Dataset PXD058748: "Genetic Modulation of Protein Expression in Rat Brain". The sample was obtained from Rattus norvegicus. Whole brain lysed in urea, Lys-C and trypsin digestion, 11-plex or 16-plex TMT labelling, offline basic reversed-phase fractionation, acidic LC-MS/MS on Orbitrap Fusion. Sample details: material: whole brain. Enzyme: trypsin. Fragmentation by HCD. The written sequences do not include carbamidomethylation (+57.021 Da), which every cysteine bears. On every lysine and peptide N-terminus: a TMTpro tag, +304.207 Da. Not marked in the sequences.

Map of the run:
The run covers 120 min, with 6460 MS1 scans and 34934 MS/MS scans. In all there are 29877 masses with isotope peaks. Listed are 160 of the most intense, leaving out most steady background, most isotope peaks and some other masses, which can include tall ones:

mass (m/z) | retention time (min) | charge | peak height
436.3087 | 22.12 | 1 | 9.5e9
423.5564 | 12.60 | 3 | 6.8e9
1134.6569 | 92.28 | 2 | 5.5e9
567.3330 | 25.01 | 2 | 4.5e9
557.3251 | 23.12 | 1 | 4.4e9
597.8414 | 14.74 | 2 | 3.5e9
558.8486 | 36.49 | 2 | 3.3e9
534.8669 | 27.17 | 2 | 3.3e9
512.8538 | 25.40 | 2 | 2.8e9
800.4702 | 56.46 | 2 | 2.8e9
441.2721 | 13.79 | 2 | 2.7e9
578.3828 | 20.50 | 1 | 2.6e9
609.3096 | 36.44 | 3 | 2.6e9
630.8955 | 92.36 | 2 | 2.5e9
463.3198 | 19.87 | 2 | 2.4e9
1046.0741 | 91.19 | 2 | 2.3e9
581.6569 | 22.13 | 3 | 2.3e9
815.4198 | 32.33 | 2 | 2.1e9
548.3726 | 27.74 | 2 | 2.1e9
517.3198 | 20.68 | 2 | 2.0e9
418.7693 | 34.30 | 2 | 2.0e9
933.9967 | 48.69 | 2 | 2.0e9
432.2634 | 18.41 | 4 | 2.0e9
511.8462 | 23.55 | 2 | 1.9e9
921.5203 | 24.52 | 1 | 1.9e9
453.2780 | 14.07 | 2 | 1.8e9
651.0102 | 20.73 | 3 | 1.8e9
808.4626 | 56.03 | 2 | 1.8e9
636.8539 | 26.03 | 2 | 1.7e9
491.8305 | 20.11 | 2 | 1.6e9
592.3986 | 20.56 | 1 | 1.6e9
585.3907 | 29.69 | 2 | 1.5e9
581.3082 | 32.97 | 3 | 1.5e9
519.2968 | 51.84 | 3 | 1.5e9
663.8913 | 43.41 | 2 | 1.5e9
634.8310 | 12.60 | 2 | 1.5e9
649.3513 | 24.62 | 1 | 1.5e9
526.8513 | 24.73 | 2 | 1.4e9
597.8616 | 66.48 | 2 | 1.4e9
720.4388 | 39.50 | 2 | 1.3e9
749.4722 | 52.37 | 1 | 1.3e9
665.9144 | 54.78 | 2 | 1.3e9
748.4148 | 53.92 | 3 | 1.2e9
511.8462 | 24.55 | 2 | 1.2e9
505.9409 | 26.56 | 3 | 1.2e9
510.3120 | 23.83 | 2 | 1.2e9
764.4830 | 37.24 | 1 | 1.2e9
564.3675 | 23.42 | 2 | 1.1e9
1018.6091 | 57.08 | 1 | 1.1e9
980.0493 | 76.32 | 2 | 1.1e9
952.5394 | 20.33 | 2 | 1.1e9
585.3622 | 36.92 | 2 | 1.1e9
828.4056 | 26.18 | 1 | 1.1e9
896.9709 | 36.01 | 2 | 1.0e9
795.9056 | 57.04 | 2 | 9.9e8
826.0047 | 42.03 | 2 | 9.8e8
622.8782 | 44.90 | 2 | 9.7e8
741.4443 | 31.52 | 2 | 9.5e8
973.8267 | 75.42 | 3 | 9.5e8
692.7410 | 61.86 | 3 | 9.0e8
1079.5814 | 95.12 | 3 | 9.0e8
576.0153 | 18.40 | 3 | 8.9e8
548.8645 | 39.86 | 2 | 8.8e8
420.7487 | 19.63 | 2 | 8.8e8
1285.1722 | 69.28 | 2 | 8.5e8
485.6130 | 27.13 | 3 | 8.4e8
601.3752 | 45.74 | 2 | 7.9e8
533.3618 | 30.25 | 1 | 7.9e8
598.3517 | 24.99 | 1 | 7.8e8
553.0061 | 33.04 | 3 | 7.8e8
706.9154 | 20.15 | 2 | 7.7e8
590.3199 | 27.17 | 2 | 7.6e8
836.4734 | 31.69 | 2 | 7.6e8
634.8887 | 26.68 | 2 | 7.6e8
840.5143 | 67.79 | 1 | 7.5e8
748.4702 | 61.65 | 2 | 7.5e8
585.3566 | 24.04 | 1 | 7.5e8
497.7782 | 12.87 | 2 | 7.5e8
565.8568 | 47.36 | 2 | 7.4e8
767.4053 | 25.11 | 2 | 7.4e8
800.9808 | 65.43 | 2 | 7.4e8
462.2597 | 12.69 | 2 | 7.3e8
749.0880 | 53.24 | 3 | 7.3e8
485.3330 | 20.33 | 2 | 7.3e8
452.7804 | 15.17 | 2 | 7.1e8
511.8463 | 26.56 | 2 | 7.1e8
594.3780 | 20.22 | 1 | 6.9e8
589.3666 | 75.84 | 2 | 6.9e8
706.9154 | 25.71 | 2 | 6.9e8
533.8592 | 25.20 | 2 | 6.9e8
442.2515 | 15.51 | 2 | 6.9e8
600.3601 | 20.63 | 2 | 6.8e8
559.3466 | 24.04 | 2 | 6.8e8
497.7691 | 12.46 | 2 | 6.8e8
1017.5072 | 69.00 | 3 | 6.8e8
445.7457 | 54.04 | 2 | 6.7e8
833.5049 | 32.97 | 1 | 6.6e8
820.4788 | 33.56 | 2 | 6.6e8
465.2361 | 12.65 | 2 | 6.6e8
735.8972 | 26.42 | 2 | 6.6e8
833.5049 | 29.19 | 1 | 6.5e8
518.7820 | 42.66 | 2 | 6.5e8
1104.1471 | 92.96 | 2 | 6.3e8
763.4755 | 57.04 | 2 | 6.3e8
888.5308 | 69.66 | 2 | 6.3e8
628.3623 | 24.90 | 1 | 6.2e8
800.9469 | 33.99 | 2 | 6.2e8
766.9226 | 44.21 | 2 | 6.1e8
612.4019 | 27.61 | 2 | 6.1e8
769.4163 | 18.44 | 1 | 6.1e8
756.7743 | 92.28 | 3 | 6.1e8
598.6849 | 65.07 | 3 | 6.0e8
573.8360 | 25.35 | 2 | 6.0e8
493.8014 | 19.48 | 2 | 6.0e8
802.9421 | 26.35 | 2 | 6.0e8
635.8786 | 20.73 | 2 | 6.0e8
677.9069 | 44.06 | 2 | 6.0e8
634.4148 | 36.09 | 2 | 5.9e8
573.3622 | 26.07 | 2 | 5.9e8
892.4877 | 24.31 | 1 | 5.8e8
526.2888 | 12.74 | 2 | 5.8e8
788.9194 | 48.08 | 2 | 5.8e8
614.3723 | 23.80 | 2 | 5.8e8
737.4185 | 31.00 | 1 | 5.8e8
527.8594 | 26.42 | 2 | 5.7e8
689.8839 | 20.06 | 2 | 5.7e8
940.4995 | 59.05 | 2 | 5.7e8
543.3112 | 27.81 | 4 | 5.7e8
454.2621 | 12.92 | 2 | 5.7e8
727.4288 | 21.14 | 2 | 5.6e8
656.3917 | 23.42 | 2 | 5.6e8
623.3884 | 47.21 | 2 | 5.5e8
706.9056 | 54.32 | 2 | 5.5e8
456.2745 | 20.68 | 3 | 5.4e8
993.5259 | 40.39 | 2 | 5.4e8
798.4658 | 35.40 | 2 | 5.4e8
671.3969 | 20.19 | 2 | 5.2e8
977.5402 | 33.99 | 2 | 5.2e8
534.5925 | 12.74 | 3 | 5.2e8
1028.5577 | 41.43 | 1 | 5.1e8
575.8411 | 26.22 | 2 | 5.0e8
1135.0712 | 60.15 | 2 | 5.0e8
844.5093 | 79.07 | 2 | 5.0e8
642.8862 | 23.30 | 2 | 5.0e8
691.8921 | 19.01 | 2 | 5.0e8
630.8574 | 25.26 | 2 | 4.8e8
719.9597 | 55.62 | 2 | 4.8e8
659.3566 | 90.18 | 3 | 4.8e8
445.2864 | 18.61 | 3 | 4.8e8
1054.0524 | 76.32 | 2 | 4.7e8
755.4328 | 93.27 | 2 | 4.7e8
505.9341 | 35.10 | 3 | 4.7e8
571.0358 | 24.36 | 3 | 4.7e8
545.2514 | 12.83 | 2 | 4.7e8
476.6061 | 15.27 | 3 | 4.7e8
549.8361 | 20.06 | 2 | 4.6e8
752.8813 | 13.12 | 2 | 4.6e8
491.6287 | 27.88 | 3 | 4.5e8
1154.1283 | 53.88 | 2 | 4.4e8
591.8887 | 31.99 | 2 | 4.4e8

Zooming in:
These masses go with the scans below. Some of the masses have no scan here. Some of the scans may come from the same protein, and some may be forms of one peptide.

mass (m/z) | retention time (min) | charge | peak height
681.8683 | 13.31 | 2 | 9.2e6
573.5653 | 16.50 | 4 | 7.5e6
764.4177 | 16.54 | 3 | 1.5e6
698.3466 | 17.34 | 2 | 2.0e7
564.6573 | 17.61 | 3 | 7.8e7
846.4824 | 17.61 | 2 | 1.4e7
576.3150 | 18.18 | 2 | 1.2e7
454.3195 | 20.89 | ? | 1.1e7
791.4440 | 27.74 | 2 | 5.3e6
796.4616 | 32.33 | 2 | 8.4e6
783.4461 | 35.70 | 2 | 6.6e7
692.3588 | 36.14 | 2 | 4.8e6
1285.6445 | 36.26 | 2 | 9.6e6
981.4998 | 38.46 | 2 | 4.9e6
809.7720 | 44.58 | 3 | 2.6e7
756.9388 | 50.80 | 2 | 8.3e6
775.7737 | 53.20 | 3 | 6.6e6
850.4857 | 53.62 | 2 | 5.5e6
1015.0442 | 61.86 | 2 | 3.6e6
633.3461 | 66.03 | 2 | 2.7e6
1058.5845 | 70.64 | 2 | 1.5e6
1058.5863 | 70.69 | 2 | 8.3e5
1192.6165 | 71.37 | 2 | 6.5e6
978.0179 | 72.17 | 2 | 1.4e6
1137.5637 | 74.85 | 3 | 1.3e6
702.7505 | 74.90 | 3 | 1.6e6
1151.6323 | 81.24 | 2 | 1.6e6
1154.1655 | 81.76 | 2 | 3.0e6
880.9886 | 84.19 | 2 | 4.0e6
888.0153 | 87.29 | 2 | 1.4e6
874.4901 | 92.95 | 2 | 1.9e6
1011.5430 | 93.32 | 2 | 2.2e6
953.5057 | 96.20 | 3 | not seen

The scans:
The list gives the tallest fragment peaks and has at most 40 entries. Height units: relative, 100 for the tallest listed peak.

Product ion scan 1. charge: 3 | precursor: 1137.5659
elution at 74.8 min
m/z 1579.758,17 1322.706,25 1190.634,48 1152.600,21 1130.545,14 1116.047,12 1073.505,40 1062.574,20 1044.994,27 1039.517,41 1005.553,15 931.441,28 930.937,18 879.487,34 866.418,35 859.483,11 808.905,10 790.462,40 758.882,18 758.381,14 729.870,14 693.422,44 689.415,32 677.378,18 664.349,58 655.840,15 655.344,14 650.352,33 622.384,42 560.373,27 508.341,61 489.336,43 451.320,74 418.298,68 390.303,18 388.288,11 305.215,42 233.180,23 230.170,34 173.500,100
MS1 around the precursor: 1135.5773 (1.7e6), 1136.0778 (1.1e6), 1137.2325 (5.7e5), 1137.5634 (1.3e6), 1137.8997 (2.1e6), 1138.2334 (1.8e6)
What each peak is: 305.22 [cleaved tag], 390.30 [a1], 418.30 [b1], 451.32 [y1], 489.34 [b2], 508.34 [y2], 560.37 [b3], 622.38 [y3], 655.34 [b10-H2O 2+], 655.84 [b10-NH3 2+], 664.35 [b10 2+], 689.42 [b4], 693.42 [y4], 729.87 [b11 2+], 758.38 [b12 2+], 758.88 [b12 2+ 13C], 790.46 [b5], 808.91 [b13 2+], 859.48 [b6-H2O], 866.42 [b14 2+], 879.49 [y6], 930.94 [b15 2+], 931.44 [b15 2+ 13C], 1005.55 [b7], 1039.52 [y7], 1044.99 [b17 2+], 1062.57 [b8], 1073.51 [b18 2+], 1152.60 [y8], 1190.63 [b9], 1322.71 [y10]
ID: LAAETSQGQHMGTDELDGLLCGEANGK (0.99)
Source protein: Catenin delta 2 (Ctnnd2, F1M787)

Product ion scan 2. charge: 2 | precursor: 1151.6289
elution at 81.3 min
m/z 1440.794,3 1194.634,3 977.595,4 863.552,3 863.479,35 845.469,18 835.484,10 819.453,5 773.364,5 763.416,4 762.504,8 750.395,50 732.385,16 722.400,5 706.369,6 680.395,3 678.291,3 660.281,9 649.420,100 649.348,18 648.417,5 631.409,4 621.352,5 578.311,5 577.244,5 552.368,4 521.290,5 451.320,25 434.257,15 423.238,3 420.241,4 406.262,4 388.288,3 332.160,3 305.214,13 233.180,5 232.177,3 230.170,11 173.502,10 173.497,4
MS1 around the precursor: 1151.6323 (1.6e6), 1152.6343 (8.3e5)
What each peak is: 305.21 [cleaved tag], 332.16 [int PSF], 406.26 [a1], 434.26 [b1], 451.32 [y1], 521.29 [b2], 552.37 [y2], 577.24 [int PSFMN], 578.31 [b3], 621.35 [a4], 631.41 [y3-H2O], 649.35 [b4], 649.42 [y3], 678.29 [int PSFMNT], 722.40 [a5], 732.39 [b5-H2O], 750.40 [b5], 762.50 [y4], 835.48 [a6], 845.47 [b6-H2O], 863.48 [b6], 863.55 [y5], 977.60 [y6], 1194.63 [b9]
ID: ESGATIPSFMNTIPTK (0.99)
Source protein: V-type proton ATPase subunit a (Atp6v0a2, Q2I6B1)

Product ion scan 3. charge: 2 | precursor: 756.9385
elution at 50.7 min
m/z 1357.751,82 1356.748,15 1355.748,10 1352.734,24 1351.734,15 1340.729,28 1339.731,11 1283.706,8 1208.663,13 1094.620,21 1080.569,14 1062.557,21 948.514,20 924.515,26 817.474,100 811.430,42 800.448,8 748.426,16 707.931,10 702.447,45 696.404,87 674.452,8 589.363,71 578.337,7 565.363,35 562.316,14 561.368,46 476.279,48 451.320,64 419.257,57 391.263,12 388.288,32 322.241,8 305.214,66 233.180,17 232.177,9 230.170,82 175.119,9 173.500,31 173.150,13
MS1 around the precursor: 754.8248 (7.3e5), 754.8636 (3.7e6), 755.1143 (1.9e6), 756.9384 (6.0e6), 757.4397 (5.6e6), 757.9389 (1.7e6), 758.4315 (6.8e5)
What each peak is: 305.21 [cleaved tag], 391.26 [a1], 419.26 [b1], 451.32 [y1], 476.28 [b2], 561.37 [a3], 565.36 [y2], 589.36 [b3], 674.45 [a4], 696.40 [y3], 702.45 [b4], 748.43 [precursor-NH3 2+], 800.45 [b5-NH3], 811.43 [y4], 817.47 [b5], 924.52 [y5], 948.51 [b6], 1062.56 [b7], 1094.62 [y7]
ID: NGLLDMNK (0.99)
Source protein: Similar to prion protein interacting protein 1, isoform CRA_b (LOC313535, A6JZE0)

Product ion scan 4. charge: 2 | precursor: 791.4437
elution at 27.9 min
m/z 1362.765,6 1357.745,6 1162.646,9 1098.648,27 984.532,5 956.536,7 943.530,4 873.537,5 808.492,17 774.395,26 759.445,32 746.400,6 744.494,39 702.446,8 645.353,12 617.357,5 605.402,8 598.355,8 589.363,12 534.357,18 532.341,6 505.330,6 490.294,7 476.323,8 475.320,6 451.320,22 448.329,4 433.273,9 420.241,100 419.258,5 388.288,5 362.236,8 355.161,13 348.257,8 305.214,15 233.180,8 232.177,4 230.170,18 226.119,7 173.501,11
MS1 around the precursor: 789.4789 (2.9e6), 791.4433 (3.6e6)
What each peak is: 305.21 [cleaved tag], 355.16 [int PQE], 420.24 [b1], 451.32 [y1], 534.36 [y2-CH4SO], 598.36 [y2], 617.36 [a3], 645.35 [b3], 744.49 [y4-CH4SO], 746.40 [a4], 759.45 [precursor-CH4SO 2+], 774.40 [b4], 808.49 [y4], 873.54 [y5-CH4SO], 956.54 [a6], 984.53 [b6], 1098.65 [y7-CH4SO], 1162.65 [y7]
ID: DPQEPIM[Oxidation]K (0.99)
Source protein: Delta-1-pyrroline-5-carboxylate dehydrogenase, mitochondrial (Aldh4a1, P0C2X9)

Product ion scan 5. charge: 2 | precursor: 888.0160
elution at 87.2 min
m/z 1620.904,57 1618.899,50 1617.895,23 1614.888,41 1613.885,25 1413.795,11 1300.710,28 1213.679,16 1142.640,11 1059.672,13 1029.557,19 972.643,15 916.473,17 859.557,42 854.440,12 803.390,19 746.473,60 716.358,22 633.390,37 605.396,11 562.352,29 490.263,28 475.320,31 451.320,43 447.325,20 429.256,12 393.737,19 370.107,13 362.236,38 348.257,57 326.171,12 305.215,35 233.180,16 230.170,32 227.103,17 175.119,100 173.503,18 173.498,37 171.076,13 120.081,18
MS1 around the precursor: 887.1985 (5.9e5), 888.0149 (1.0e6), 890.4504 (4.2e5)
What each peak is: 175.12 [y1], 227.10 [int PE], 305.22 [cleaved tag], 326.17 [int PEV], 362.24 [b1], 447.33 [a2], 475.32 [b2], 490.26 [y4], 562.35 [b3], 605.40 [a4], 633.39 [b4], 716.36 [y6], 746.47 [b5], 803.39 [y7], 859.56 [b6], 916.47 [y8], 972.64 [b7], 1029.56 [y9], 1059.67 [b8], 1142.64 [y10], 1213.68 [y11], 1300.71 [y12], 1413.80 [y13]
ID: GISALLLSPEVTDR (0.99)
Source protein: Sodium/calcium exchanger 3 (Slc8a3, P70549)

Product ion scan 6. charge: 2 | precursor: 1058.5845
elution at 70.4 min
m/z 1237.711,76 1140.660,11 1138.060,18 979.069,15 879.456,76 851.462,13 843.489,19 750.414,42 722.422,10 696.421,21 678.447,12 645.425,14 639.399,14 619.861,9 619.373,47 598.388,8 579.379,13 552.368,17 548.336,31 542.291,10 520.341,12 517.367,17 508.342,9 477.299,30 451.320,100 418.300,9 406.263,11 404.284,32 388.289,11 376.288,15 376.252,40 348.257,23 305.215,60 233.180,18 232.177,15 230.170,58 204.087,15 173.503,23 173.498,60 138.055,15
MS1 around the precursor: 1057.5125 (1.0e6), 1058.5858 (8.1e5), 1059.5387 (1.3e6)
What each peak is: 305.22 [cleaved tag], 348.26 [a1], 376.25 [b1], 451.32 [y1], 477.30 [b2], 520.34 [a3], 548.34 [b3], 552.37 [y2], 619.37 [b4], 639.40 [y3], 696.42 [y4], 722.42 [a5], 750.41 [b5], 843.49 [y5], 851.46 [a6], 879.46 [b6], 1140.66 [y8], 1237.71 [y9]
ID: ATAAMEPPSLFGSTK (0.99)
Source protein: Nuclear pore complex protein Nup50 (Nup50, O08587)

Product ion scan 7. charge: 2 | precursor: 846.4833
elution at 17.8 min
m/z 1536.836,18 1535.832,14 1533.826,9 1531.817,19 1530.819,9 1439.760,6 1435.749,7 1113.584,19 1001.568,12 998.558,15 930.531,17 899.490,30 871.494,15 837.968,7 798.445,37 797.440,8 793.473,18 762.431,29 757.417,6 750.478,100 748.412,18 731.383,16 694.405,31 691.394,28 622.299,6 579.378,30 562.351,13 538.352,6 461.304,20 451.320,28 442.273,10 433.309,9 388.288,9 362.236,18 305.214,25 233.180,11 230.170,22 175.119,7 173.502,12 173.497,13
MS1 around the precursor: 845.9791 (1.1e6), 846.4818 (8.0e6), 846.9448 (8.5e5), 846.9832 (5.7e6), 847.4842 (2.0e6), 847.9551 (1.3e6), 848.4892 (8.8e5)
What each peak is: 305.21 [cleaved tag], 362.24 [b1], 433.31 [a2], 451.32 [y1], 461.30 [b2], 562.35 [b3], 579.38 [y2], 691.39 [b4], 694.41 [y3], 762.43 [b5], 793.47 [y4], 837.97 [precursor-NH3 2+], 871.49 [a6], 899.49 [b6], 930.53 [y5], 998.56 [b7], 1001.57 [y6], 1113.58 [b8]
ID: GVTEAHVDQK (0.99)
Source protein: ES1 protein homolog, mitochondrial (P56571)

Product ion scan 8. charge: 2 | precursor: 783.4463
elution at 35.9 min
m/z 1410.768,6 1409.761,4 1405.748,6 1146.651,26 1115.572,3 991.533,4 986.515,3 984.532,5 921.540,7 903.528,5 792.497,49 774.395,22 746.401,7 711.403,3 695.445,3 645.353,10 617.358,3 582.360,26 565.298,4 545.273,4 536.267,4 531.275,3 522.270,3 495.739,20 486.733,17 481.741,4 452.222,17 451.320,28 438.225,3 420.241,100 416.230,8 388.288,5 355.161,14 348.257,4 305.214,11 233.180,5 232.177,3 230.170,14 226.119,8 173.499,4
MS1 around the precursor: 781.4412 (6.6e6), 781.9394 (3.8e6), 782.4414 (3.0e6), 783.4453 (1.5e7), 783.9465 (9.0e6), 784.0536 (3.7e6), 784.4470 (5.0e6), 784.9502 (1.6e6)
Relative to scan 4, the neutral mass is about 15.99 Da lighter. Recurring here: scan 4's b1, b3, b4, b6 and y1. Moved by the same mass: scan 4's y2 to 582.36, y4 to 792.50, y7 to 1146.65.
What each peak is: 226.12 [int PQ], 305.21 [cleaved tag], 355.16 [int PQE], 420.24 [b1], 451.32 [y1], 565.30 [int PQEPI], 582.36 [y2], 617.36 [a3], 645.35 [b3], 695.45 [y3], 746.40 [a4], 774.40 [b4], 792.50 [y4], 903.53 [y5-H2O], 921.54 [y5], 984.53 [b6], 1115.57 [b7], 1146.65 [y7]
ID: DPQEPIMK (0.99)
Source protein: Delta-1-pyrroline-5-carboxylate dehydrogenase, mitochondrial (Aldh4a1, P0C2X9)

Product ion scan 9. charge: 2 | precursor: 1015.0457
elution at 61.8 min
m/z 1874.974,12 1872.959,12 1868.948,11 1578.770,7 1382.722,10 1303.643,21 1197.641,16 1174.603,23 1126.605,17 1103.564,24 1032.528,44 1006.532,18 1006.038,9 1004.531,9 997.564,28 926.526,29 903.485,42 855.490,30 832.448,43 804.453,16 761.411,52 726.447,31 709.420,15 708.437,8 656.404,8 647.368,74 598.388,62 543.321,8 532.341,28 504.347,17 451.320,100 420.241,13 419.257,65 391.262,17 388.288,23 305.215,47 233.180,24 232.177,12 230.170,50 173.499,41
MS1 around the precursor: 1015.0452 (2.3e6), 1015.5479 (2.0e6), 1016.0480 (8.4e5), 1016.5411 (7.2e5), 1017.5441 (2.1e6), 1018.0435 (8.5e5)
What each peak is: 305.22 [cleaved tag], 391.26 [a1], 419.26 [b1], 451.32 [y1], 504.35 [a2], 532.34 [b2], 598.39 [y2], 647.37 [b3], 708.44 [y3-H2O], 709.42 [y3-NH3], 726.45 [y3], 761.41 [b4], 804.45 [a5], 832.45 [b5], 855.49 [y4], 903.49 [b6], 926.53 [y5], 997.56 [y6], 1004.53 [a7], 1006.04 [precursor-H2O 2+], 1006.53 [precursor-NH3 2+], 1032.53 [b7], 1103.56 [b8], 1126.61 [y7], 1174.60 [b9], 1197.64 [y8], 1303.64 [b10], 1382.72 [y10], 1578.77 [b12]
ID: NLDNAAEAAEQFK (0.99)
Source protein: DnaJ heat shock protein family (Hsp40) member C21 (Dnajc21, A0A0G2QC19)

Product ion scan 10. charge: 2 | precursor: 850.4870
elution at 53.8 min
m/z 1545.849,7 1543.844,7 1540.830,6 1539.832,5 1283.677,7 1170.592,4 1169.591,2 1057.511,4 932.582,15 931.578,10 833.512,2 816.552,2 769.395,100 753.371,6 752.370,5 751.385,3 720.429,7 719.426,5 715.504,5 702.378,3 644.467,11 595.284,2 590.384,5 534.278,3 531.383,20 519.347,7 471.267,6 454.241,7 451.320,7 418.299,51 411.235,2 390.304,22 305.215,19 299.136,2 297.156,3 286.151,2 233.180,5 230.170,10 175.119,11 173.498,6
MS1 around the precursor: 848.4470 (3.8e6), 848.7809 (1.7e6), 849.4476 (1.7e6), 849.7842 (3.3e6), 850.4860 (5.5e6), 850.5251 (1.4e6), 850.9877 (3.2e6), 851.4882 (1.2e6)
What each peak is: 175.12 [y1], 286.15 [y2-NH3], 297.16 [int PAQ], 299.14 [int PGGS], 305.22 [cleaved tag], 390.30 [a1], 418.30 [b1], 454.24 [y4-NH3], 471.27 [y4], 531.38 [b2], 644.47 [b3], 715.50 [b4], 751.39 [y8-H2O], 752.37 [y8-NH3], 769.40 [y8], 816.55 [b5], 931.58 [b6], 1169.59 [y12]
ID: LLLATDPGGSPAQR (0.99)
Source protein: Alpha-tubulin N-acetyltransferase 1 (Atat1, Q6MG11)

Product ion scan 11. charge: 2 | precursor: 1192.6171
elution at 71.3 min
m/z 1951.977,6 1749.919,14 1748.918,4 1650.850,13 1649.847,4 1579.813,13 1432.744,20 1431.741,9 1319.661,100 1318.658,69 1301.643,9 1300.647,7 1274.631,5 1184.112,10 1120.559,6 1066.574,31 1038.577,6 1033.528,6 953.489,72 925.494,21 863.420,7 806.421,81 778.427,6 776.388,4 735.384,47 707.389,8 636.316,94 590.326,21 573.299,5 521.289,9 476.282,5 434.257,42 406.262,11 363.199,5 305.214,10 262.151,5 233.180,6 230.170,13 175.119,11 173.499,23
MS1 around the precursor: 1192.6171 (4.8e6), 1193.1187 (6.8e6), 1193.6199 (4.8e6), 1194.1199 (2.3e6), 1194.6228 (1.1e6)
What each peak is: 175.12 [y1], 262.15 [y2], 305.21 [cleaved tag], 363.20 [y3], 406.26 [a1], 434.26 [b1], 476.28 [y4], 521.29 [b2], 573.30 [y5-NH3], 590.33 [y5], 636.32 [b3], 707.39 [a4], 735.38 [b4], 776.39 [y7], 778.43 [a5], 806.42 [b5], 863.42 [y8], 925.49 [a6], 953.49 [b6], 1033.53 [y10], 1038.58 [a7], 1066.57 [b7], 1120.56 [y11], 1184.11 [precursor-NH3 2+], 1300.65 [y13-H2O], 1301.64 [y13-NH3], 1318.66 [y13], 1319.66 [y13 13C], 1431.74 [y14], 1649.85 [y16], 1748.92 [y17]
ID: ESDVAFIPTSGLSGENLTSR (0.99)
Source protein: HBS1-like protein (Hbs1l, Q6AXM7)

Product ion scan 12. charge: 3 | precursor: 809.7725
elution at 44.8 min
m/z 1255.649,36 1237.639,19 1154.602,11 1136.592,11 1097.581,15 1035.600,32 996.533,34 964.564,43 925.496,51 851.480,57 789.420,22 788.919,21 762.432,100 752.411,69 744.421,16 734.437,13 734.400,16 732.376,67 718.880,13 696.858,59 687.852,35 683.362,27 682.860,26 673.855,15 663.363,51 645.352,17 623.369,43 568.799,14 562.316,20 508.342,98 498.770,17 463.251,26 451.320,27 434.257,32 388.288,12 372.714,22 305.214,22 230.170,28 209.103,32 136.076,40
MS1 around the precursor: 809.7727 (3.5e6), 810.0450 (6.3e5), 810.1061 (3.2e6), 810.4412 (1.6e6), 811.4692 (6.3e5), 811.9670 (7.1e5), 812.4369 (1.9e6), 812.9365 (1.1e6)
What each peak is: 136.08 [imm Y], 209.10 [int HA], 305.21 [cleaved tag], 434.26 [b1], 451.32 [y1], 508.34 [y2], 562.32 [b3], 623.37 [y3], 645.35 [b4-H2O], 663.36 [b4], 687.85 [b11-H2O 2+], 696.86 [b11 2+], 732.38 [b12 2+], 734.40 [y4-H2O], 734.44 [a5], 744.42 [b5-H2O], 752.41 [y4], 762.43 [b5], 788.92 [b13 2+], 789.42 [b13 2+ 13C], 851.48 [y5], 925.50 [b6], 964.56 [y6], 996.53 [b7], 1035.60 [y7], 1097.58 [b8], 1136.59 [b9-H2O], 1154.60 [b9], 1237.64 [b10-H2O], 1255.65 [b10]
ID: EGATVYATGTHALVEDGK (0.99)
Source protein: Pyrroline-5-carboxylate reductase 2 (Pycr2, Q6AY23)

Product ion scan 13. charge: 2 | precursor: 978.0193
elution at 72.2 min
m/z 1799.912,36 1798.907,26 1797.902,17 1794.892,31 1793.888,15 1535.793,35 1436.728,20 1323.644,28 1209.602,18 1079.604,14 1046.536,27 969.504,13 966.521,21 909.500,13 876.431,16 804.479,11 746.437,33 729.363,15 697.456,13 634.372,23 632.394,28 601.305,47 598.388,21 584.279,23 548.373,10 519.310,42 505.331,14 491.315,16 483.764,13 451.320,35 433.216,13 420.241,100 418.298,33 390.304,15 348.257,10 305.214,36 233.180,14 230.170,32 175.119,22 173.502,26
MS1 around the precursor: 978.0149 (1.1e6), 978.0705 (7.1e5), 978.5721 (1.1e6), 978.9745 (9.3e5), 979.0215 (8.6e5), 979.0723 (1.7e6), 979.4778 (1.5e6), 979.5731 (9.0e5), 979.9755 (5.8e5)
What each peak is: 175.12 [y1], 305.21 [cleaved tag], 420.24 [b1], 433.22 [y4], 491.32 [a2], 519.31 [b2], 584.28 [y6-NH3], 601.31 [y6], 632.39 [b3], 729.36 [y7], 746.44 [b4], 876.43 [y8], 909.50 [b5], 966.52 [b6], 969.50 [precursor-NH3 2+], 1046.54 [y10], 1079.60 [b7], 1209.60 [y11], 1323.64 [y12], 1436.73 [y13], 1535.79 [y14]
ID: DVLNYGLFQPASNGR (0.99)
Source protein: Isoform 7 of SH3 and multiple ankyrin repeat domains protein 2 (Shank2, Q9QX74-7)

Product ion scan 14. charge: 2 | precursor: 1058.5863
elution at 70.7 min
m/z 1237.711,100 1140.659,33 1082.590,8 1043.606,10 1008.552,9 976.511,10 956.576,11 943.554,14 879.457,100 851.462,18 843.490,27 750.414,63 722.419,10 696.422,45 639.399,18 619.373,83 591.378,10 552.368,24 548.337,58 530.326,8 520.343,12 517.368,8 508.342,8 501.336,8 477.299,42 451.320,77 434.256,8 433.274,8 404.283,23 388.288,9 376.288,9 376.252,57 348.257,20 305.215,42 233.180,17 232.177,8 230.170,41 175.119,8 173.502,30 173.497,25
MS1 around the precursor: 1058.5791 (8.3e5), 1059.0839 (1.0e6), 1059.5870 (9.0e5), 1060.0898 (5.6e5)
The same precursor as scan 6 and at about the same time. The peaks in common include that scan's b6, y1, y2, y3, y4, y5, y8 and y9.
What each peak is: 305.22 [cleaved tag], 348.26 [a1], 376.25 [b1], 451.32 [y1], 477.30 [b2], 520.34 [a3], 530.33 [b3-H2O], 548.34 [b3], 552.37 [y2], 591.38 [a4], 619.37 [b4], 639.40 [y3], 696.42 [y4], 722.42 [a5], 750.41 [b5], 843.49 [y5], 851.46 [a6], 879.46 [b6], 956.58 [y6], 976.51 [b7], 1043.61 [y7], 1140.66 [y8], 1237.71 [y9]
ID: ATAAMEPPSLFGSTK (0.99)
Source protein: Nuclear pore complex protein Nup50 (Nup50, O08587)

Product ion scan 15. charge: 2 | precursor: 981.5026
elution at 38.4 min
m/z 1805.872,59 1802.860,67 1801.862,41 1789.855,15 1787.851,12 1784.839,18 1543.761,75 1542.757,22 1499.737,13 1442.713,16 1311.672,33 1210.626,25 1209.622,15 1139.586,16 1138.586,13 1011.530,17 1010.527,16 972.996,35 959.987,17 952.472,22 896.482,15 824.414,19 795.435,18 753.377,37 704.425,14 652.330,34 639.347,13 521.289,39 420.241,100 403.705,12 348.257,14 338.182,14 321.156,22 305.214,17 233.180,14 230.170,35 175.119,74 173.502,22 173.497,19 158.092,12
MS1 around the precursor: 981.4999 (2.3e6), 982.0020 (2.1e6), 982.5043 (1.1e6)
What each peak is: 158.09 [y1-NH3], 175.12 [y1], 305.21 [cleaved tag], 321.16 [y2-NH3], 338.18 [y2], 420.24 [b1], 521.29 [b2], 639.35 [y5], 652.33 [b3], 753.38 [b4], 795.44 [y7], 824.41 [b5], 896.48 [y8], 952.47 [b6], 1010.53 [y9], 1011.53 [y9 13C], 1138.59 [y10], 1139.59 [y10 13C], 1209.62 [y11], 1542.76 [y14]
ID: DTMTAQNTGVSTLYR (0.99)
Source protein: Catenin delta 2 (Ctnnd2, F1M787)

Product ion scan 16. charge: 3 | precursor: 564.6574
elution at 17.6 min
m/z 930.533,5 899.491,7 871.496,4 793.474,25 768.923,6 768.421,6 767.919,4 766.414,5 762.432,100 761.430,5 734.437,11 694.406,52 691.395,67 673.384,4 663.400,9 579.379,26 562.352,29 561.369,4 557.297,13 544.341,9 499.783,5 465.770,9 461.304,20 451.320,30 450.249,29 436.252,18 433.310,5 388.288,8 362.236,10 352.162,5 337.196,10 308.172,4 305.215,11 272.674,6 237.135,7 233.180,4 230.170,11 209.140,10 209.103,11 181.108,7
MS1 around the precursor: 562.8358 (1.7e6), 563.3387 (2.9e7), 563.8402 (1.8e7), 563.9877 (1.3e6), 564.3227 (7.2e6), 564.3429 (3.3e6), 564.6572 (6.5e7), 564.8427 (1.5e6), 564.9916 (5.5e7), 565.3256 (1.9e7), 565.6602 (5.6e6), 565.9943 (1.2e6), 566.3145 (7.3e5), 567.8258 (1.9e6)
Same neutral mass as scan 7, at another charge and at about the same time. The peaks in common include that scan's b4, b5, b6, y1, y2, y3, y4 and y5.
What each peak is: 181.11 [int AH-CO], 209.10 [int AH], 209.14 [int HV-CO], 237.14 [int HV], 305.22 [cleaved tag], 308.17 [int AHV], 352.16 [int HVD], 362.24 [b1], 433.31 [a2], 450.25 [b6 2+], 451.32 [y1], 461.30 [b2], 465.77 [y5 2+], 499.78 [b7 2+], 544.34 [b3-H2O], 557.30 [b8 2+], 561.37 [y2-H2O], 562.35 [b3], 579.38 [y2], 663.40 [a4], 673.38 [b4-H2O], 691.40 [b4], 694.41 [y3], 734.44 [a5], 762.43 [b5], 793.47 [y4], 871.50 [a6], 899.49 [b6], 930.53 [y5]
ID: GVTEAHVDQK (0.99)
Source protein: ES1 protein homolog, mitochondrial (P56571)

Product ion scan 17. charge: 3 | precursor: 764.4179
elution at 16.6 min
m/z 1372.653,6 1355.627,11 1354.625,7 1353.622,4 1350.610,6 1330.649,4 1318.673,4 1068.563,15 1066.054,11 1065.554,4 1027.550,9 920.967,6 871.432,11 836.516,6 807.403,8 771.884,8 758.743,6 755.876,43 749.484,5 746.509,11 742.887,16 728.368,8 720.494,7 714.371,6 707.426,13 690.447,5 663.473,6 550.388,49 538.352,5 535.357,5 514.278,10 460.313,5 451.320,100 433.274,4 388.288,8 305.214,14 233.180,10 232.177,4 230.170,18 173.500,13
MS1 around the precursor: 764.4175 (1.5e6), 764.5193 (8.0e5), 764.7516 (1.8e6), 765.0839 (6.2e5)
What each peak is: 305.21 [cleaved tag], 433.27 [b1], 451.32 [y1], 514.28 [b6 2+], 550.39 [y2], 728.37 [b9 2+], 749.48 [y4], 758.74 [precursor-NH3 3+], 771.88 [b10 2+], 807.40 [b11 2+], 836.52 [y5], 871.43 [b12 2+], 920.97 [b13 2+], 1027.55 [b6], 1318.67 [b8]
ID: QERPPDYQHSAQVK (0.99)
Source protein: Extended synaptotagmin 2 (Esyt2, A0ABK0L8J3)

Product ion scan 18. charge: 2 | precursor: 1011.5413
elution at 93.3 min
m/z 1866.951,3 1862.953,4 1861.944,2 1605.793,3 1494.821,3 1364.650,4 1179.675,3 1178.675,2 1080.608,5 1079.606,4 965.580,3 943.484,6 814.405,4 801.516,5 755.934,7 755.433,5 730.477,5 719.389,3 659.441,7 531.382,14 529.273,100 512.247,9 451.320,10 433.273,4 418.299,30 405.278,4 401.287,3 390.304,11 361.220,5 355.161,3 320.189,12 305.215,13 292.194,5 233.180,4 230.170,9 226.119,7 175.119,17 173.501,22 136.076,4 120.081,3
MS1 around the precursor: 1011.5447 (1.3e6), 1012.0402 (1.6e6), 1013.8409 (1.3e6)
What each peak is: 136.08 [imm Y], 175.12 [y1], 226.12 [int PQ], 305.22 [cleaved tag], 355.16 [int PQE], 390.30 [a1], 418.30 [b1], 512.25 [y4-NH3], 529.27 [y4], 531.38 [b2], 659.44 [b3], 730.48 [b4], 801.52 [b5], 943.48 [y8], 1079.61 [b7], 1080.61 [b7 13C], 1178.68 [b8], 1179.68 [b8 13C]
ID: LIQAAYDVLSDPQER (0.99)
Source protein: DnaJ heat shock protein family (Hsp40) member C21 (Dnajc21, A0A0G2QC19)

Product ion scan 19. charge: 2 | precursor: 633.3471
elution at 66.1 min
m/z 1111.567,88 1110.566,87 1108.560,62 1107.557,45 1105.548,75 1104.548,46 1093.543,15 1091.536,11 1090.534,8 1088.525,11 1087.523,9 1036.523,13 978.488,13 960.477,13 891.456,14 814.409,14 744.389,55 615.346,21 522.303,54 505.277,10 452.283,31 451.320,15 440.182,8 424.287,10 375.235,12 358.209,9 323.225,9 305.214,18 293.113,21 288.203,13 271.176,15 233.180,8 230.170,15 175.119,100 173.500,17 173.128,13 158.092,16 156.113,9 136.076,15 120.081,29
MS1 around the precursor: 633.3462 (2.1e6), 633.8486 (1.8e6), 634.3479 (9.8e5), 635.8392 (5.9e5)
What each peak is: 120.08 [imm F], 136.08 [imm Y], 158.09 [y1-NH3], 175.12 [y1], 271.18 [y2-NH3], 288.20 [y2], 293.11 [int YE], 305.21 [cleaved tag], 358.21 [y3-NH3], 375.24 [y3], 424.29 [a1], 440.18 [int YEF], 452.28 [b1], 505.28 [y4-NH3], 522.30 [y4], 615.35 [b2], 744.39 [b3], 814.41 [y6], 891.46 [b4], 960.48 [b5-H2O], 978.49 [b5]
ID: FYEFSIR (0.99)
Source protein: CYFIP related Rac1 interactor A (Cyria, A6HAQ2)

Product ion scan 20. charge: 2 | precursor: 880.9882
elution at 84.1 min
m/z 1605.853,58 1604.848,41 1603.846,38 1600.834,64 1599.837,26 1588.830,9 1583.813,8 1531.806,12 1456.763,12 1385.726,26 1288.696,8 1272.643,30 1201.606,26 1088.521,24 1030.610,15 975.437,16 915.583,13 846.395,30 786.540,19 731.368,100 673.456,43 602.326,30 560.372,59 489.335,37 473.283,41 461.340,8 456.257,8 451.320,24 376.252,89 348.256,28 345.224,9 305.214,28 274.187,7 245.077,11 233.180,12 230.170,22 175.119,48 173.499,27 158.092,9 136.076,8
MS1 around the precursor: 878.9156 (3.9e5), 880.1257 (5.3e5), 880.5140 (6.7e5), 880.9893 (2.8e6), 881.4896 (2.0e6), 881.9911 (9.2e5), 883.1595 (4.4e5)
What each peak is: 158.09 [y1-NH3], 175.12 [y1], 245.08 [int ED], 274.19 [y2], 305.21 [cleaved tag], 345.22 [y3], 348.26 [a1], 376.25 [b1], 456.26 [y4-NH3], 461.34 [a2], 473.28 [y4], 489.34 [b2], 560.37 [b3], 602.33 [y5], 673.46 [b4], 731.37 [y6], 786.54 [b5], 846.40 [y7], 915.58 [b6], 975.44 [y8], 1030.61 [b7], 1088.52 [y9], 1201.61 [y10], 1272.64 [y11], 1288.70 [b9], 1385.73 [y12]
ID: ALALLEDEEQAVR (0.99)
Source protein: Extended synaptotagmin 2 (Esyt2, A0ABK0L8J3)

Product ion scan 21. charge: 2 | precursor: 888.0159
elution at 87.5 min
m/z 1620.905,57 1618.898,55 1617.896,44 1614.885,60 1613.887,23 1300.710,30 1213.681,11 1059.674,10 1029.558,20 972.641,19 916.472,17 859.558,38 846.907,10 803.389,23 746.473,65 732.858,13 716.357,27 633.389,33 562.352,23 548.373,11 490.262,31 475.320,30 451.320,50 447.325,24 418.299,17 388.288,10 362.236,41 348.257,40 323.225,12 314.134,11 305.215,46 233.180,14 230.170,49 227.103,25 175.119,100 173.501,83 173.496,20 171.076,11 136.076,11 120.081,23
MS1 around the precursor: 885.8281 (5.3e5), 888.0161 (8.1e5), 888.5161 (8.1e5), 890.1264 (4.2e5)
Same precursor as scan 5 and at about the same time. The peaks in common include that scan's y1, y4, y6, y7, y8, y9, y11 and y12.
What each peak is: 175.12 [y1], 227.10 [int PE], 305.22 [cleaved tag], 314.13 [int SPE], 362.24 [b1], 447.33 [a2], 475.32 [b2], 490.26 [y4], 562.35 [b3], 633.39 [b4], 716.36 [y6], 746.47 [b5], 803.39 [y7], 859.56 [b6], 916.47 [y8], 972.64 [b7], 1029.56 [y9], 1059.67 [b8], 1213.68 [y11], 1300.71 [y12]
ID: GISALLLSPEVTDR (0.99)
Source protein: Sodium/calcium exchanger 3 (Slc8a3, P70549)

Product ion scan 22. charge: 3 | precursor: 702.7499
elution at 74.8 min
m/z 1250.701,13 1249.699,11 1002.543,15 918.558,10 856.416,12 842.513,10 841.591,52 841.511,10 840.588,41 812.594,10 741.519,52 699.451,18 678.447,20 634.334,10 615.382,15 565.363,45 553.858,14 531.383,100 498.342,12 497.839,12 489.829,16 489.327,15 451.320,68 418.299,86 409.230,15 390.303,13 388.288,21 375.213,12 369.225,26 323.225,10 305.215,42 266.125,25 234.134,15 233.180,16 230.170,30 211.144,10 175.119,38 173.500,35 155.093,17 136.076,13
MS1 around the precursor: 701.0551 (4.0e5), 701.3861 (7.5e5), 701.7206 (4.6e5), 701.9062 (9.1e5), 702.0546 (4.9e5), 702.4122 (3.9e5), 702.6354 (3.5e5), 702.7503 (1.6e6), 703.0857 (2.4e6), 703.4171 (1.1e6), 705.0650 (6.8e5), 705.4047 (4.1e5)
What each peak is: 136.08 [imm Y], 211.14 [int LP], 266.13 [int HQ], 305.22 [cleaved tag], 390.30 [a1], 418.30 [b1], 451.32 [y1], 489.33 [b6 2+], 489.83 [b6 2+ 13C], 531.38 [b2], 565.36 [y2], 678.45 [y3], 741.52 [b4], 812.59 [a5], 840.59 [b5], 841.51 [y4], 842.51 [y4 13C]
ID: LLPLVHQCYLNK (0.99)
Source protein: Glutaredoxin-2, mitochondrial (Glrx2, Q6AXW1)

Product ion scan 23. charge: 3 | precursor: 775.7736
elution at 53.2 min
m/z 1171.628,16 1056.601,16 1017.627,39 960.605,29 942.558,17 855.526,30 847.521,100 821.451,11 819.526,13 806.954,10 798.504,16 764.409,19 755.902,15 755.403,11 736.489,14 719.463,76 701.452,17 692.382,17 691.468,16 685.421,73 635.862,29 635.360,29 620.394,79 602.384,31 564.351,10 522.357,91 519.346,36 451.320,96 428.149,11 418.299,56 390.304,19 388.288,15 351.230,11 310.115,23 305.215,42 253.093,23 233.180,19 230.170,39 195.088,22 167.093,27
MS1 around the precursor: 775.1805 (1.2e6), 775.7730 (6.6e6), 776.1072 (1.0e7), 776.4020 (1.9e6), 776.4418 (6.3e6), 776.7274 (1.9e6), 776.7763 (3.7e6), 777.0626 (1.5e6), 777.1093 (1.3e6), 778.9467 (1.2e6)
What each peak is: 167.09 [int GH-CO], 195.09 [int GH], 253.09 [int HD], 305.22 [cleaved tag], 310.12 [int GHD], 390.30 [a1], 418.30 [b1], 451.32 [y1], 519.35 [b2], 522.36 [y2], 602.38 [b3-H2O], 620.39 [b3], 635.36 [b9 2+], 635.86 [b9 2+ 13C], 685.42 [y3], 691.47 [a4], 692.38 [b10 2+], 701.45 [b4-H2O], 719.46 [b4], 755.40 [b12-H2O 2+], 755.90 [b12-NH3 2+], 764.41 [b12 2+], 798.50 [y4], 819.53 [a5], 847.52 [b5], 855.53 [y5], 942.56 [y6], 960.61 [b6], 1017.63 [b7], 1056.60 [y7], 1171.63 [y8]
ID: LTTVQIGHDNSGLYAK (0.99)
Source protein: DENN domain-containing protein 5A (Dennd5a, G3V7Q0)

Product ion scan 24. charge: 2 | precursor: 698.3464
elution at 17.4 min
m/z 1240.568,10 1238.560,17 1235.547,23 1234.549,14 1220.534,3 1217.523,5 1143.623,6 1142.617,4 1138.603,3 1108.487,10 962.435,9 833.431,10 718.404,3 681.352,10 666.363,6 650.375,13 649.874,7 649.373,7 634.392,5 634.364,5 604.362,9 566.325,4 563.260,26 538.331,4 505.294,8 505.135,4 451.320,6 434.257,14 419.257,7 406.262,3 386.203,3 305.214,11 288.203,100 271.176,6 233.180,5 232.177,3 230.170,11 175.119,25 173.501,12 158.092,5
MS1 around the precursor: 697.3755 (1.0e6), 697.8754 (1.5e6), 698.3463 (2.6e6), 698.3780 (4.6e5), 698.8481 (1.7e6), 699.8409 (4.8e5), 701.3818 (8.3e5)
What each peak is: 158.09 [y1-NH3], 175.12 [y1], 271.18 [y2-NH3], 288.20 [y2], 305.21 [cleaved tag], 386.20 [y3-NH3], 406.26 [a1], 434.26 [b1], 505.14 [int NDCD], 505.29 [b2], 563.26 [y4], 604.36 [b3], 718.40 [b4], 833.43 [b5], 962.44 [y8], 1108.49 [b7]
ID: EAVNDCDIR (0.99)
Source protein: ADAM metallopeptidase domain 22 (Adam22, M0R5P8)

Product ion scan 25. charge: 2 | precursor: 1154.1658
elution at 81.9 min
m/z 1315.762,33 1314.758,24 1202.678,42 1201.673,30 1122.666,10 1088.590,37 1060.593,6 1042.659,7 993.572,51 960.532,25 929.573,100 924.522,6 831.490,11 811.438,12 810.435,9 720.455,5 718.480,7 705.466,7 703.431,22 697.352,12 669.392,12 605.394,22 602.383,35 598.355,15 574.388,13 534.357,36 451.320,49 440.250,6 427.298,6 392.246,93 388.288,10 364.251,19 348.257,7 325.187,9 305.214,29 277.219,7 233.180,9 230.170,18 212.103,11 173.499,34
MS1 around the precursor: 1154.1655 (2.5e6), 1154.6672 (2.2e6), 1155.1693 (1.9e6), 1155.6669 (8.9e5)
What each peak is: 212.10 [int PN], 305.21 [cleaved tag], 325.19 [int IPN], 364.25 [a1], 392.25 [b1], 440.25 [int PLTQ], 451.32 [y1], 534.36 [y2-CH4SO], 574.39 [a3], 598.36 [y2], 602.38 [b3], 605.39 [y3-CH4SO], 669.39 [y3], 697.35 [int PLTQEQ], 703.43 [b4], 718.48 [y4-CH4SO], 831.49 [b5], 929.57 [y6-CH4SO], 960.53 [b6], 993.57 [y6], 1042.66 [y7-CH4SO], 1060.59 [a7], 1088.59 [b7], 1201.67 [b8], 1202.68 [b8 13C], 1314.76 [b9], 1315.76 [b9 13C]
ID: SPLTQEQLIPNLAM[Oxidation]K (0.99)
Source protein: E3 ubiquitin-protein ligase CHIP (Stub1, A6HD62)

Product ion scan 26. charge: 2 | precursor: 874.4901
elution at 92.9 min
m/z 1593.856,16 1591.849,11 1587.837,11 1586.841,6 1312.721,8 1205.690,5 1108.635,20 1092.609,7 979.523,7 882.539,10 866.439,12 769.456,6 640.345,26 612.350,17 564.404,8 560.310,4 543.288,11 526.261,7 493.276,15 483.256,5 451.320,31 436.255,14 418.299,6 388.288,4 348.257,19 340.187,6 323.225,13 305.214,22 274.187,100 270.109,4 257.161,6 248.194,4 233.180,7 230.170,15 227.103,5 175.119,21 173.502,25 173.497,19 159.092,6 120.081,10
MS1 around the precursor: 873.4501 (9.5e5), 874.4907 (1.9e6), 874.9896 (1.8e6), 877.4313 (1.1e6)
What each peak is: 120.08 [imm F], 175.12 [y1], 227.10 [int PE], 257.16 [y2-NH3], 270.11 [int PGD], 274.19 [y2], 305.21 [cleaved tag], 340.19 [int PEI], 436.26 [b1], 493.28 [b2], 526.26 [y5-NH3], 543.29 [y5], 612.35 [a3], 640.35 [b3], 769.46 [y7], 866.44 [b5], 882.54 [y8], 979.52 [b6], 1092.61 [b7], 1108.64 [y10], 1205.69 [b8], 1312.72 [y12]
ID: MGFPEIILPGDVR (0.99)
Source protein: Dedicator of cytokinesis 5 (Dock5, A0A8I5ZK89)

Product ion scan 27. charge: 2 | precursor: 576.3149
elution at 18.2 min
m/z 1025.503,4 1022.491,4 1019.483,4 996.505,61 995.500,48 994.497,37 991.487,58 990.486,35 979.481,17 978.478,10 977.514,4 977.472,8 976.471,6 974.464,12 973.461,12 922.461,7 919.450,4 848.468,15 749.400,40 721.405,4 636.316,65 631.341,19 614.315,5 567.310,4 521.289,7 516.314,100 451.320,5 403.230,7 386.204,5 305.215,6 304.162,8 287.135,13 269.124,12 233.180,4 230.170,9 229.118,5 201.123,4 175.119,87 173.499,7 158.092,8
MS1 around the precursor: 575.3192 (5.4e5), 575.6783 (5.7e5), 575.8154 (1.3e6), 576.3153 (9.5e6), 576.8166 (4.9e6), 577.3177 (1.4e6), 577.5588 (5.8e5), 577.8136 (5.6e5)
What each peak is: 158.09 [y1-NH3], 175.12 [y1], 201.12 [int DL-CO], 229.12 [int DL], 287.14 [y2-NH3], 304.16 [y2], 305.22 [cleaved tag], 386.20 [y3-NH3], 403.23 [y3], 516.31 [y4], 521.29 [b2], 567.31 [precursor-H2O 2+], 614.32 [y5-NH3], 631.34 [y5], 636.32 [b3], 721.41 [a4], 749.40 [b4], 848.47 [b5], 977.51 [b6]
ID: SEDLVER (0.80)
Source protein: ubiquitinyl hydrolase 1 (Otulin, B0BMY6), if the peptide is right

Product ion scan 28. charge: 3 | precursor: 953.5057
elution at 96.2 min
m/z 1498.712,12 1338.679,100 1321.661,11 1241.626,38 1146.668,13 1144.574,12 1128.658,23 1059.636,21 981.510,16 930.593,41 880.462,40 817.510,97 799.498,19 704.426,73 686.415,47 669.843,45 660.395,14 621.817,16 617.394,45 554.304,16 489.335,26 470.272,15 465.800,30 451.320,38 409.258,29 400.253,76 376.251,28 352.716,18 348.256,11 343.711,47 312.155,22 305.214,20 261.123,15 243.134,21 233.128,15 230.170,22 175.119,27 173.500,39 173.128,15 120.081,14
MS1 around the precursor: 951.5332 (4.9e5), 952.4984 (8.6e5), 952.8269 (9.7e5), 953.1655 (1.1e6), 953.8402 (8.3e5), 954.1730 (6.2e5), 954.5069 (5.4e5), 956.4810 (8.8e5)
What each peak is: 175.12 [y1], 233.13 [int PY-CO], 243.13 [int LE], 261.12 [int PY], 305.21 [cleaved tag], 348.26 [a1], 376.25 [b1], 489.34 [b2], 554.30 [y4], 617.39 [b3], 669.84 [y11 2+], 686.42 [b4-H2O], 704.43 [b4], 799.50 [b5-H2O], 817.51 [b5], 880.46 [y7], 930.59 [b6], 981.51 [y8], 1059.64 [b7], 1128.66 [b8-H2O], 1144.57 [y9], 1146.67 [b8], 1241.63 [y10], 1321.66 [y11-NH3], 1338.68 [y11], 1498.71 [y12]
ID: ALQSLLESLTCPPYTPTQHLER (0.99)
Source protein: CYFIP related Rac1 interactor A (Cyria, A6HAQ2)

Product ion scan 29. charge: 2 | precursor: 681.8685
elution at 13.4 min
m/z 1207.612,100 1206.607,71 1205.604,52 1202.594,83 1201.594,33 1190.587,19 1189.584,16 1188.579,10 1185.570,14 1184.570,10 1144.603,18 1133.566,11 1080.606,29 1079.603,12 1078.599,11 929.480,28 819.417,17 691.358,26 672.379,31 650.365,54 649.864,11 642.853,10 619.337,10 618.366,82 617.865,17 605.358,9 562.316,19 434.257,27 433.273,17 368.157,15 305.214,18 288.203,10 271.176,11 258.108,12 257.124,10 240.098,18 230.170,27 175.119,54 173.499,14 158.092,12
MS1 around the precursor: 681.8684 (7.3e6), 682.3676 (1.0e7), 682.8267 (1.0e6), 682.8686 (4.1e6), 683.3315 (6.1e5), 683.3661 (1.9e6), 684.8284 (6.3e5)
What each peak is: 158.09 [y1-NH3], 175.12 [y1], 271.18 [y2-NH3], 288.20 [y2], 305.21 [cleaved tag], 434.26 [b1], 562.32 [b2], 672.38 [y5], 691.36 [b3], 819.42 [b4], 929.48 [y7]
ID: EQEQQQLR (0.99)
Source protein: Two pore calcium channel protein 1 (Tpcn1, Q9WTN5)

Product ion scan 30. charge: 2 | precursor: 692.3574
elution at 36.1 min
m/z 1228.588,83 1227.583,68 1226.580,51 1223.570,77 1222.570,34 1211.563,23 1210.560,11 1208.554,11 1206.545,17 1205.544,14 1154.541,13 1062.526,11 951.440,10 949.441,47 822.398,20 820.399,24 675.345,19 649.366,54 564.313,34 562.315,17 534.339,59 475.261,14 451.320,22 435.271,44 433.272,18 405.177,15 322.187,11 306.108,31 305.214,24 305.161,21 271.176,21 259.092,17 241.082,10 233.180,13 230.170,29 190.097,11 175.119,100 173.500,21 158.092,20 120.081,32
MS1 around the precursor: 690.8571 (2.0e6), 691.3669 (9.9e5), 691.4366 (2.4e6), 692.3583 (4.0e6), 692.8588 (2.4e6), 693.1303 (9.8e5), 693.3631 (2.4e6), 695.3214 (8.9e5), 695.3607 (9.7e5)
What each peak is: 120.08 [imm F], 158.09 [y1-NH3], 175.12 [y1], 305.16 [y2-NH3], 305.21 [cleaved tag], 322.19 [y2], 433.27 [b1], 435.27 [y3], 562.32 [b2], 564.31 [y4], 675.35 [y5-H2O], 820.40 [b4], 822.40 [y6], 949.44 [b5], 951.44 [y7], 1062.53 [b6]
ID: QEEEELFR (0.99)
Source protein: GRB10 interacting GYF protein 1 (Gigyf1, A0ABK0LD97)

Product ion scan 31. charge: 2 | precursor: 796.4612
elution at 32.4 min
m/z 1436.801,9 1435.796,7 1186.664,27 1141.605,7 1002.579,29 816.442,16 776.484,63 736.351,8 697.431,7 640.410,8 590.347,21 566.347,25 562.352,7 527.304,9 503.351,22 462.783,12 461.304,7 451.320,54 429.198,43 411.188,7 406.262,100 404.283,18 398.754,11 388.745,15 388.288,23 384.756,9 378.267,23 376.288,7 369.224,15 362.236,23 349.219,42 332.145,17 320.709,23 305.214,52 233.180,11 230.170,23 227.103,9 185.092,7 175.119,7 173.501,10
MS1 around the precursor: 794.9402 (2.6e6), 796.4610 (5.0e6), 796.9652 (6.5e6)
What each peak is: 185.09 [int PS], 227.10 [int PE], 305.21 [cleaved tag], 378.27 [a1], 388.75 [y4 2+], 406.26 [b1], 411.19 [int PSPE], 451.32 [y1], 562.35 [a3], 566.35 [y2], 590.35 [b3], 776.48 [y4], 816.44 [b5], 1002.58 [y6], 1141.61 [b8], 1186.66 [y8]
ID: TPSPEPIDK (0.98)
Source protein: Nischarin (Nisch, Q4G017)

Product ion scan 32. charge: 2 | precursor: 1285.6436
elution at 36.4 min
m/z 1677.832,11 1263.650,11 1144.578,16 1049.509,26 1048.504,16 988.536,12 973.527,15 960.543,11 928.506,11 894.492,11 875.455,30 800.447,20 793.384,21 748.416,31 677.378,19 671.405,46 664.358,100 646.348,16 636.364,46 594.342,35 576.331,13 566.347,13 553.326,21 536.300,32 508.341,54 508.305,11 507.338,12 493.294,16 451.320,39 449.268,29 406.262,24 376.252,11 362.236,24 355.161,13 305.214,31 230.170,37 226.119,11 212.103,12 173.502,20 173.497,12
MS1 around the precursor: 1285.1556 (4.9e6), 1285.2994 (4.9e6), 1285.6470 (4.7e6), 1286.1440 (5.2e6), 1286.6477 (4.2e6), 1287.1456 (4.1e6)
What each peak is: 212.10 [int PN], 226.12 [int QP], 305.21 [cleaved tag], 362.24 [b1], 449.27 [b2], 451.32 [y1], 508.31 [a3], 508.34 [y2], 536.30 [b3], 636.36 [a4], 646.35 [b4-H2O], 664.36 [b4], 671.41 [y3], 800.45 [y4], 875.46 [b6], 928.51 [y5], 960.54 [a7], 988.54 [b7], 1144.58 [y7], 1263.65 [b10], 1677.83 [y12-H2O]
ID: GSSQPNLSTSYSEQEYGK (0.99)
Source protein: Epsin 2 (Epn2, F1LQ45)

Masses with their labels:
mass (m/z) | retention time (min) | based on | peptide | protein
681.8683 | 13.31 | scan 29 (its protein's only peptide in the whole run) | EQEQQQLR | Tpcn1 (rests on one peptide)
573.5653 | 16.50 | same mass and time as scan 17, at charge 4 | QERPPDYQHSAQVK | Esyt2
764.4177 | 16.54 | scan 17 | QERPPDYQHSAQVK | Esyt2
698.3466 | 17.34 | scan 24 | EAVNDCDIR | Adam22
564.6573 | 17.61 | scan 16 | GVTEAHVDQK | ES1 protein homolog, mitochondrial (P56571)
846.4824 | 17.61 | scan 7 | GVTEAHVDQK | ES1 protein homolog, mitochondrial (P56571)
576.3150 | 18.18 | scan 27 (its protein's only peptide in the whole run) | SEDLVER (uncertain) | Otulin, if the peptide is right (rests on one peptide)
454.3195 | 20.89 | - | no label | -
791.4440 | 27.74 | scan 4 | DPQEPIM[Oxidation]K | Aldh4a1
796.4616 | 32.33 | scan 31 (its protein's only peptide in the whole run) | TPSPEPIDK | Nisch (rests on one peptide)
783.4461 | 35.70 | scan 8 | DPQEPIMK | Aldh4a1
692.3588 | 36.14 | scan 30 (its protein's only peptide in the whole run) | QEEEELFR | Gigyf1 (rests on one peptide)
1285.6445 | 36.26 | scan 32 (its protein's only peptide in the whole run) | GSSQPNLSTSYSEQEYGK | Epn2 (rests on one peptide)
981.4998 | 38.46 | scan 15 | DTMTAQNTGVSTLYR | Ctnnd2
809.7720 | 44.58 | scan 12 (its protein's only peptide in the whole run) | EGATVYATGTHALVEDGK | Pycr2 (rests on one peptide)
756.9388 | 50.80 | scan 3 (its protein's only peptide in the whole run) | NGLLDMNK | Similar to prion protein interacting protein 1, isoform CRA_b (A6JZE0) (rests on one peptide)
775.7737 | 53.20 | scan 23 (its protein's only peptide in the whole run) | LTTVQIGHDNSGLYAK | Dennd5a (rests on one peptide)
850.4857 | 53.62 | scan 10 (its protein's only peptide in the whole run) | LLLATDPGGSPAQR | Atat1 (rests on one peptide)
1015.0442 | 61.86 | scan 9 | NLDNAAEAAEQFK | Dnajc21
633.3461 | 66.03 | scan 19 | FYEFSIR | Cyria
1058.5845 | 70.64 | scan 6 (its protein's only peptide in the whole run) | ATAAMEPPSLFGSTK | Nup50 (rests on one peptide)
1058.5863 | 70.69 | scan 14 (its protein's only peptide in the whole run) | ATAAMEPPSLFGSTK | Nup50 (rests on one peptide)
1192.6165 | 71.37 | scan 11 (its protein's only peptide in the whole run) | ESDVAFIPTSGLSGENLTSR | Hbs1l (rests on one peptide)
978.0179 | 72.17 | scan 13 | DVLNYGLFQPASNGR | Shank2
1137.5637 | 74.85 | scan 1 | LAAETSQGQHMGTDELDGLLCGEANGK | Ctnnd2
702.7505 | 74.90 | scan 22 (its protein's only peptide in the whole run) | LLPLVHQCYLNK | Glrx2 (rests on one peptide)
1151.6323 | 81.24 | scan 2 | ESGATIPSFMNTIPTK | Atp6v0a2
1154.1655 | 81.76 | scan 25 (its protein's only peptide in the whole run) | SPLTQEQLIPNLAM[Oxidation]K | Stub1 (rests on one peptide)
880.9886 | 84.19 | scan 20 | ALALLEDEEQAVR | Esyt2
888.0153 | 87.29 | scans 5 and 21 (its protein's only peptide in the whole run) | GISALLLSPEVTDR | Slc8a3 (rests on one peptide)
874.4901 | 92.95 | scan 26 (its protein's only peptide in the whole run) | MGFPEIILPGDVR | Dock5 (rests on one peptide)
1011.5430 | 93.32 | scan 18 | LIQAAYDVLSDPQER | Dnajc21
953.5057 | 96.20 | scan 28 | ALQSLLESLTCPPYTPTQHLER | Cyria

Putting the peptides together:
- Scans 1 and 15: 2 peptides of Catenin delta 2 (Ctnnd2, F1M787). These scans cover residues 772-798 and 1133-1147 of its 1247 residues.
- Scans 9 and 18: 2 peptides of DnaJ heat shock protein family (Hsp40) member C21 (Dnajc21, A0A0G2QC19). These scans cover residues 115-142 of its 613 residues.
- Scans 17 and 20: 2 peptides of Extended synaptotagmin 2 (Esyt2, A0ABK0L8J3). These scans cover residues 87-99 and 639-652 of its 900 residues.
- Scans 19 and 28: 2 peptides of CYFIP related Rac1 interactor A (Cyria, A6HAQ2). These scans cover residues 92-98 and 102-123 of its 323 residues.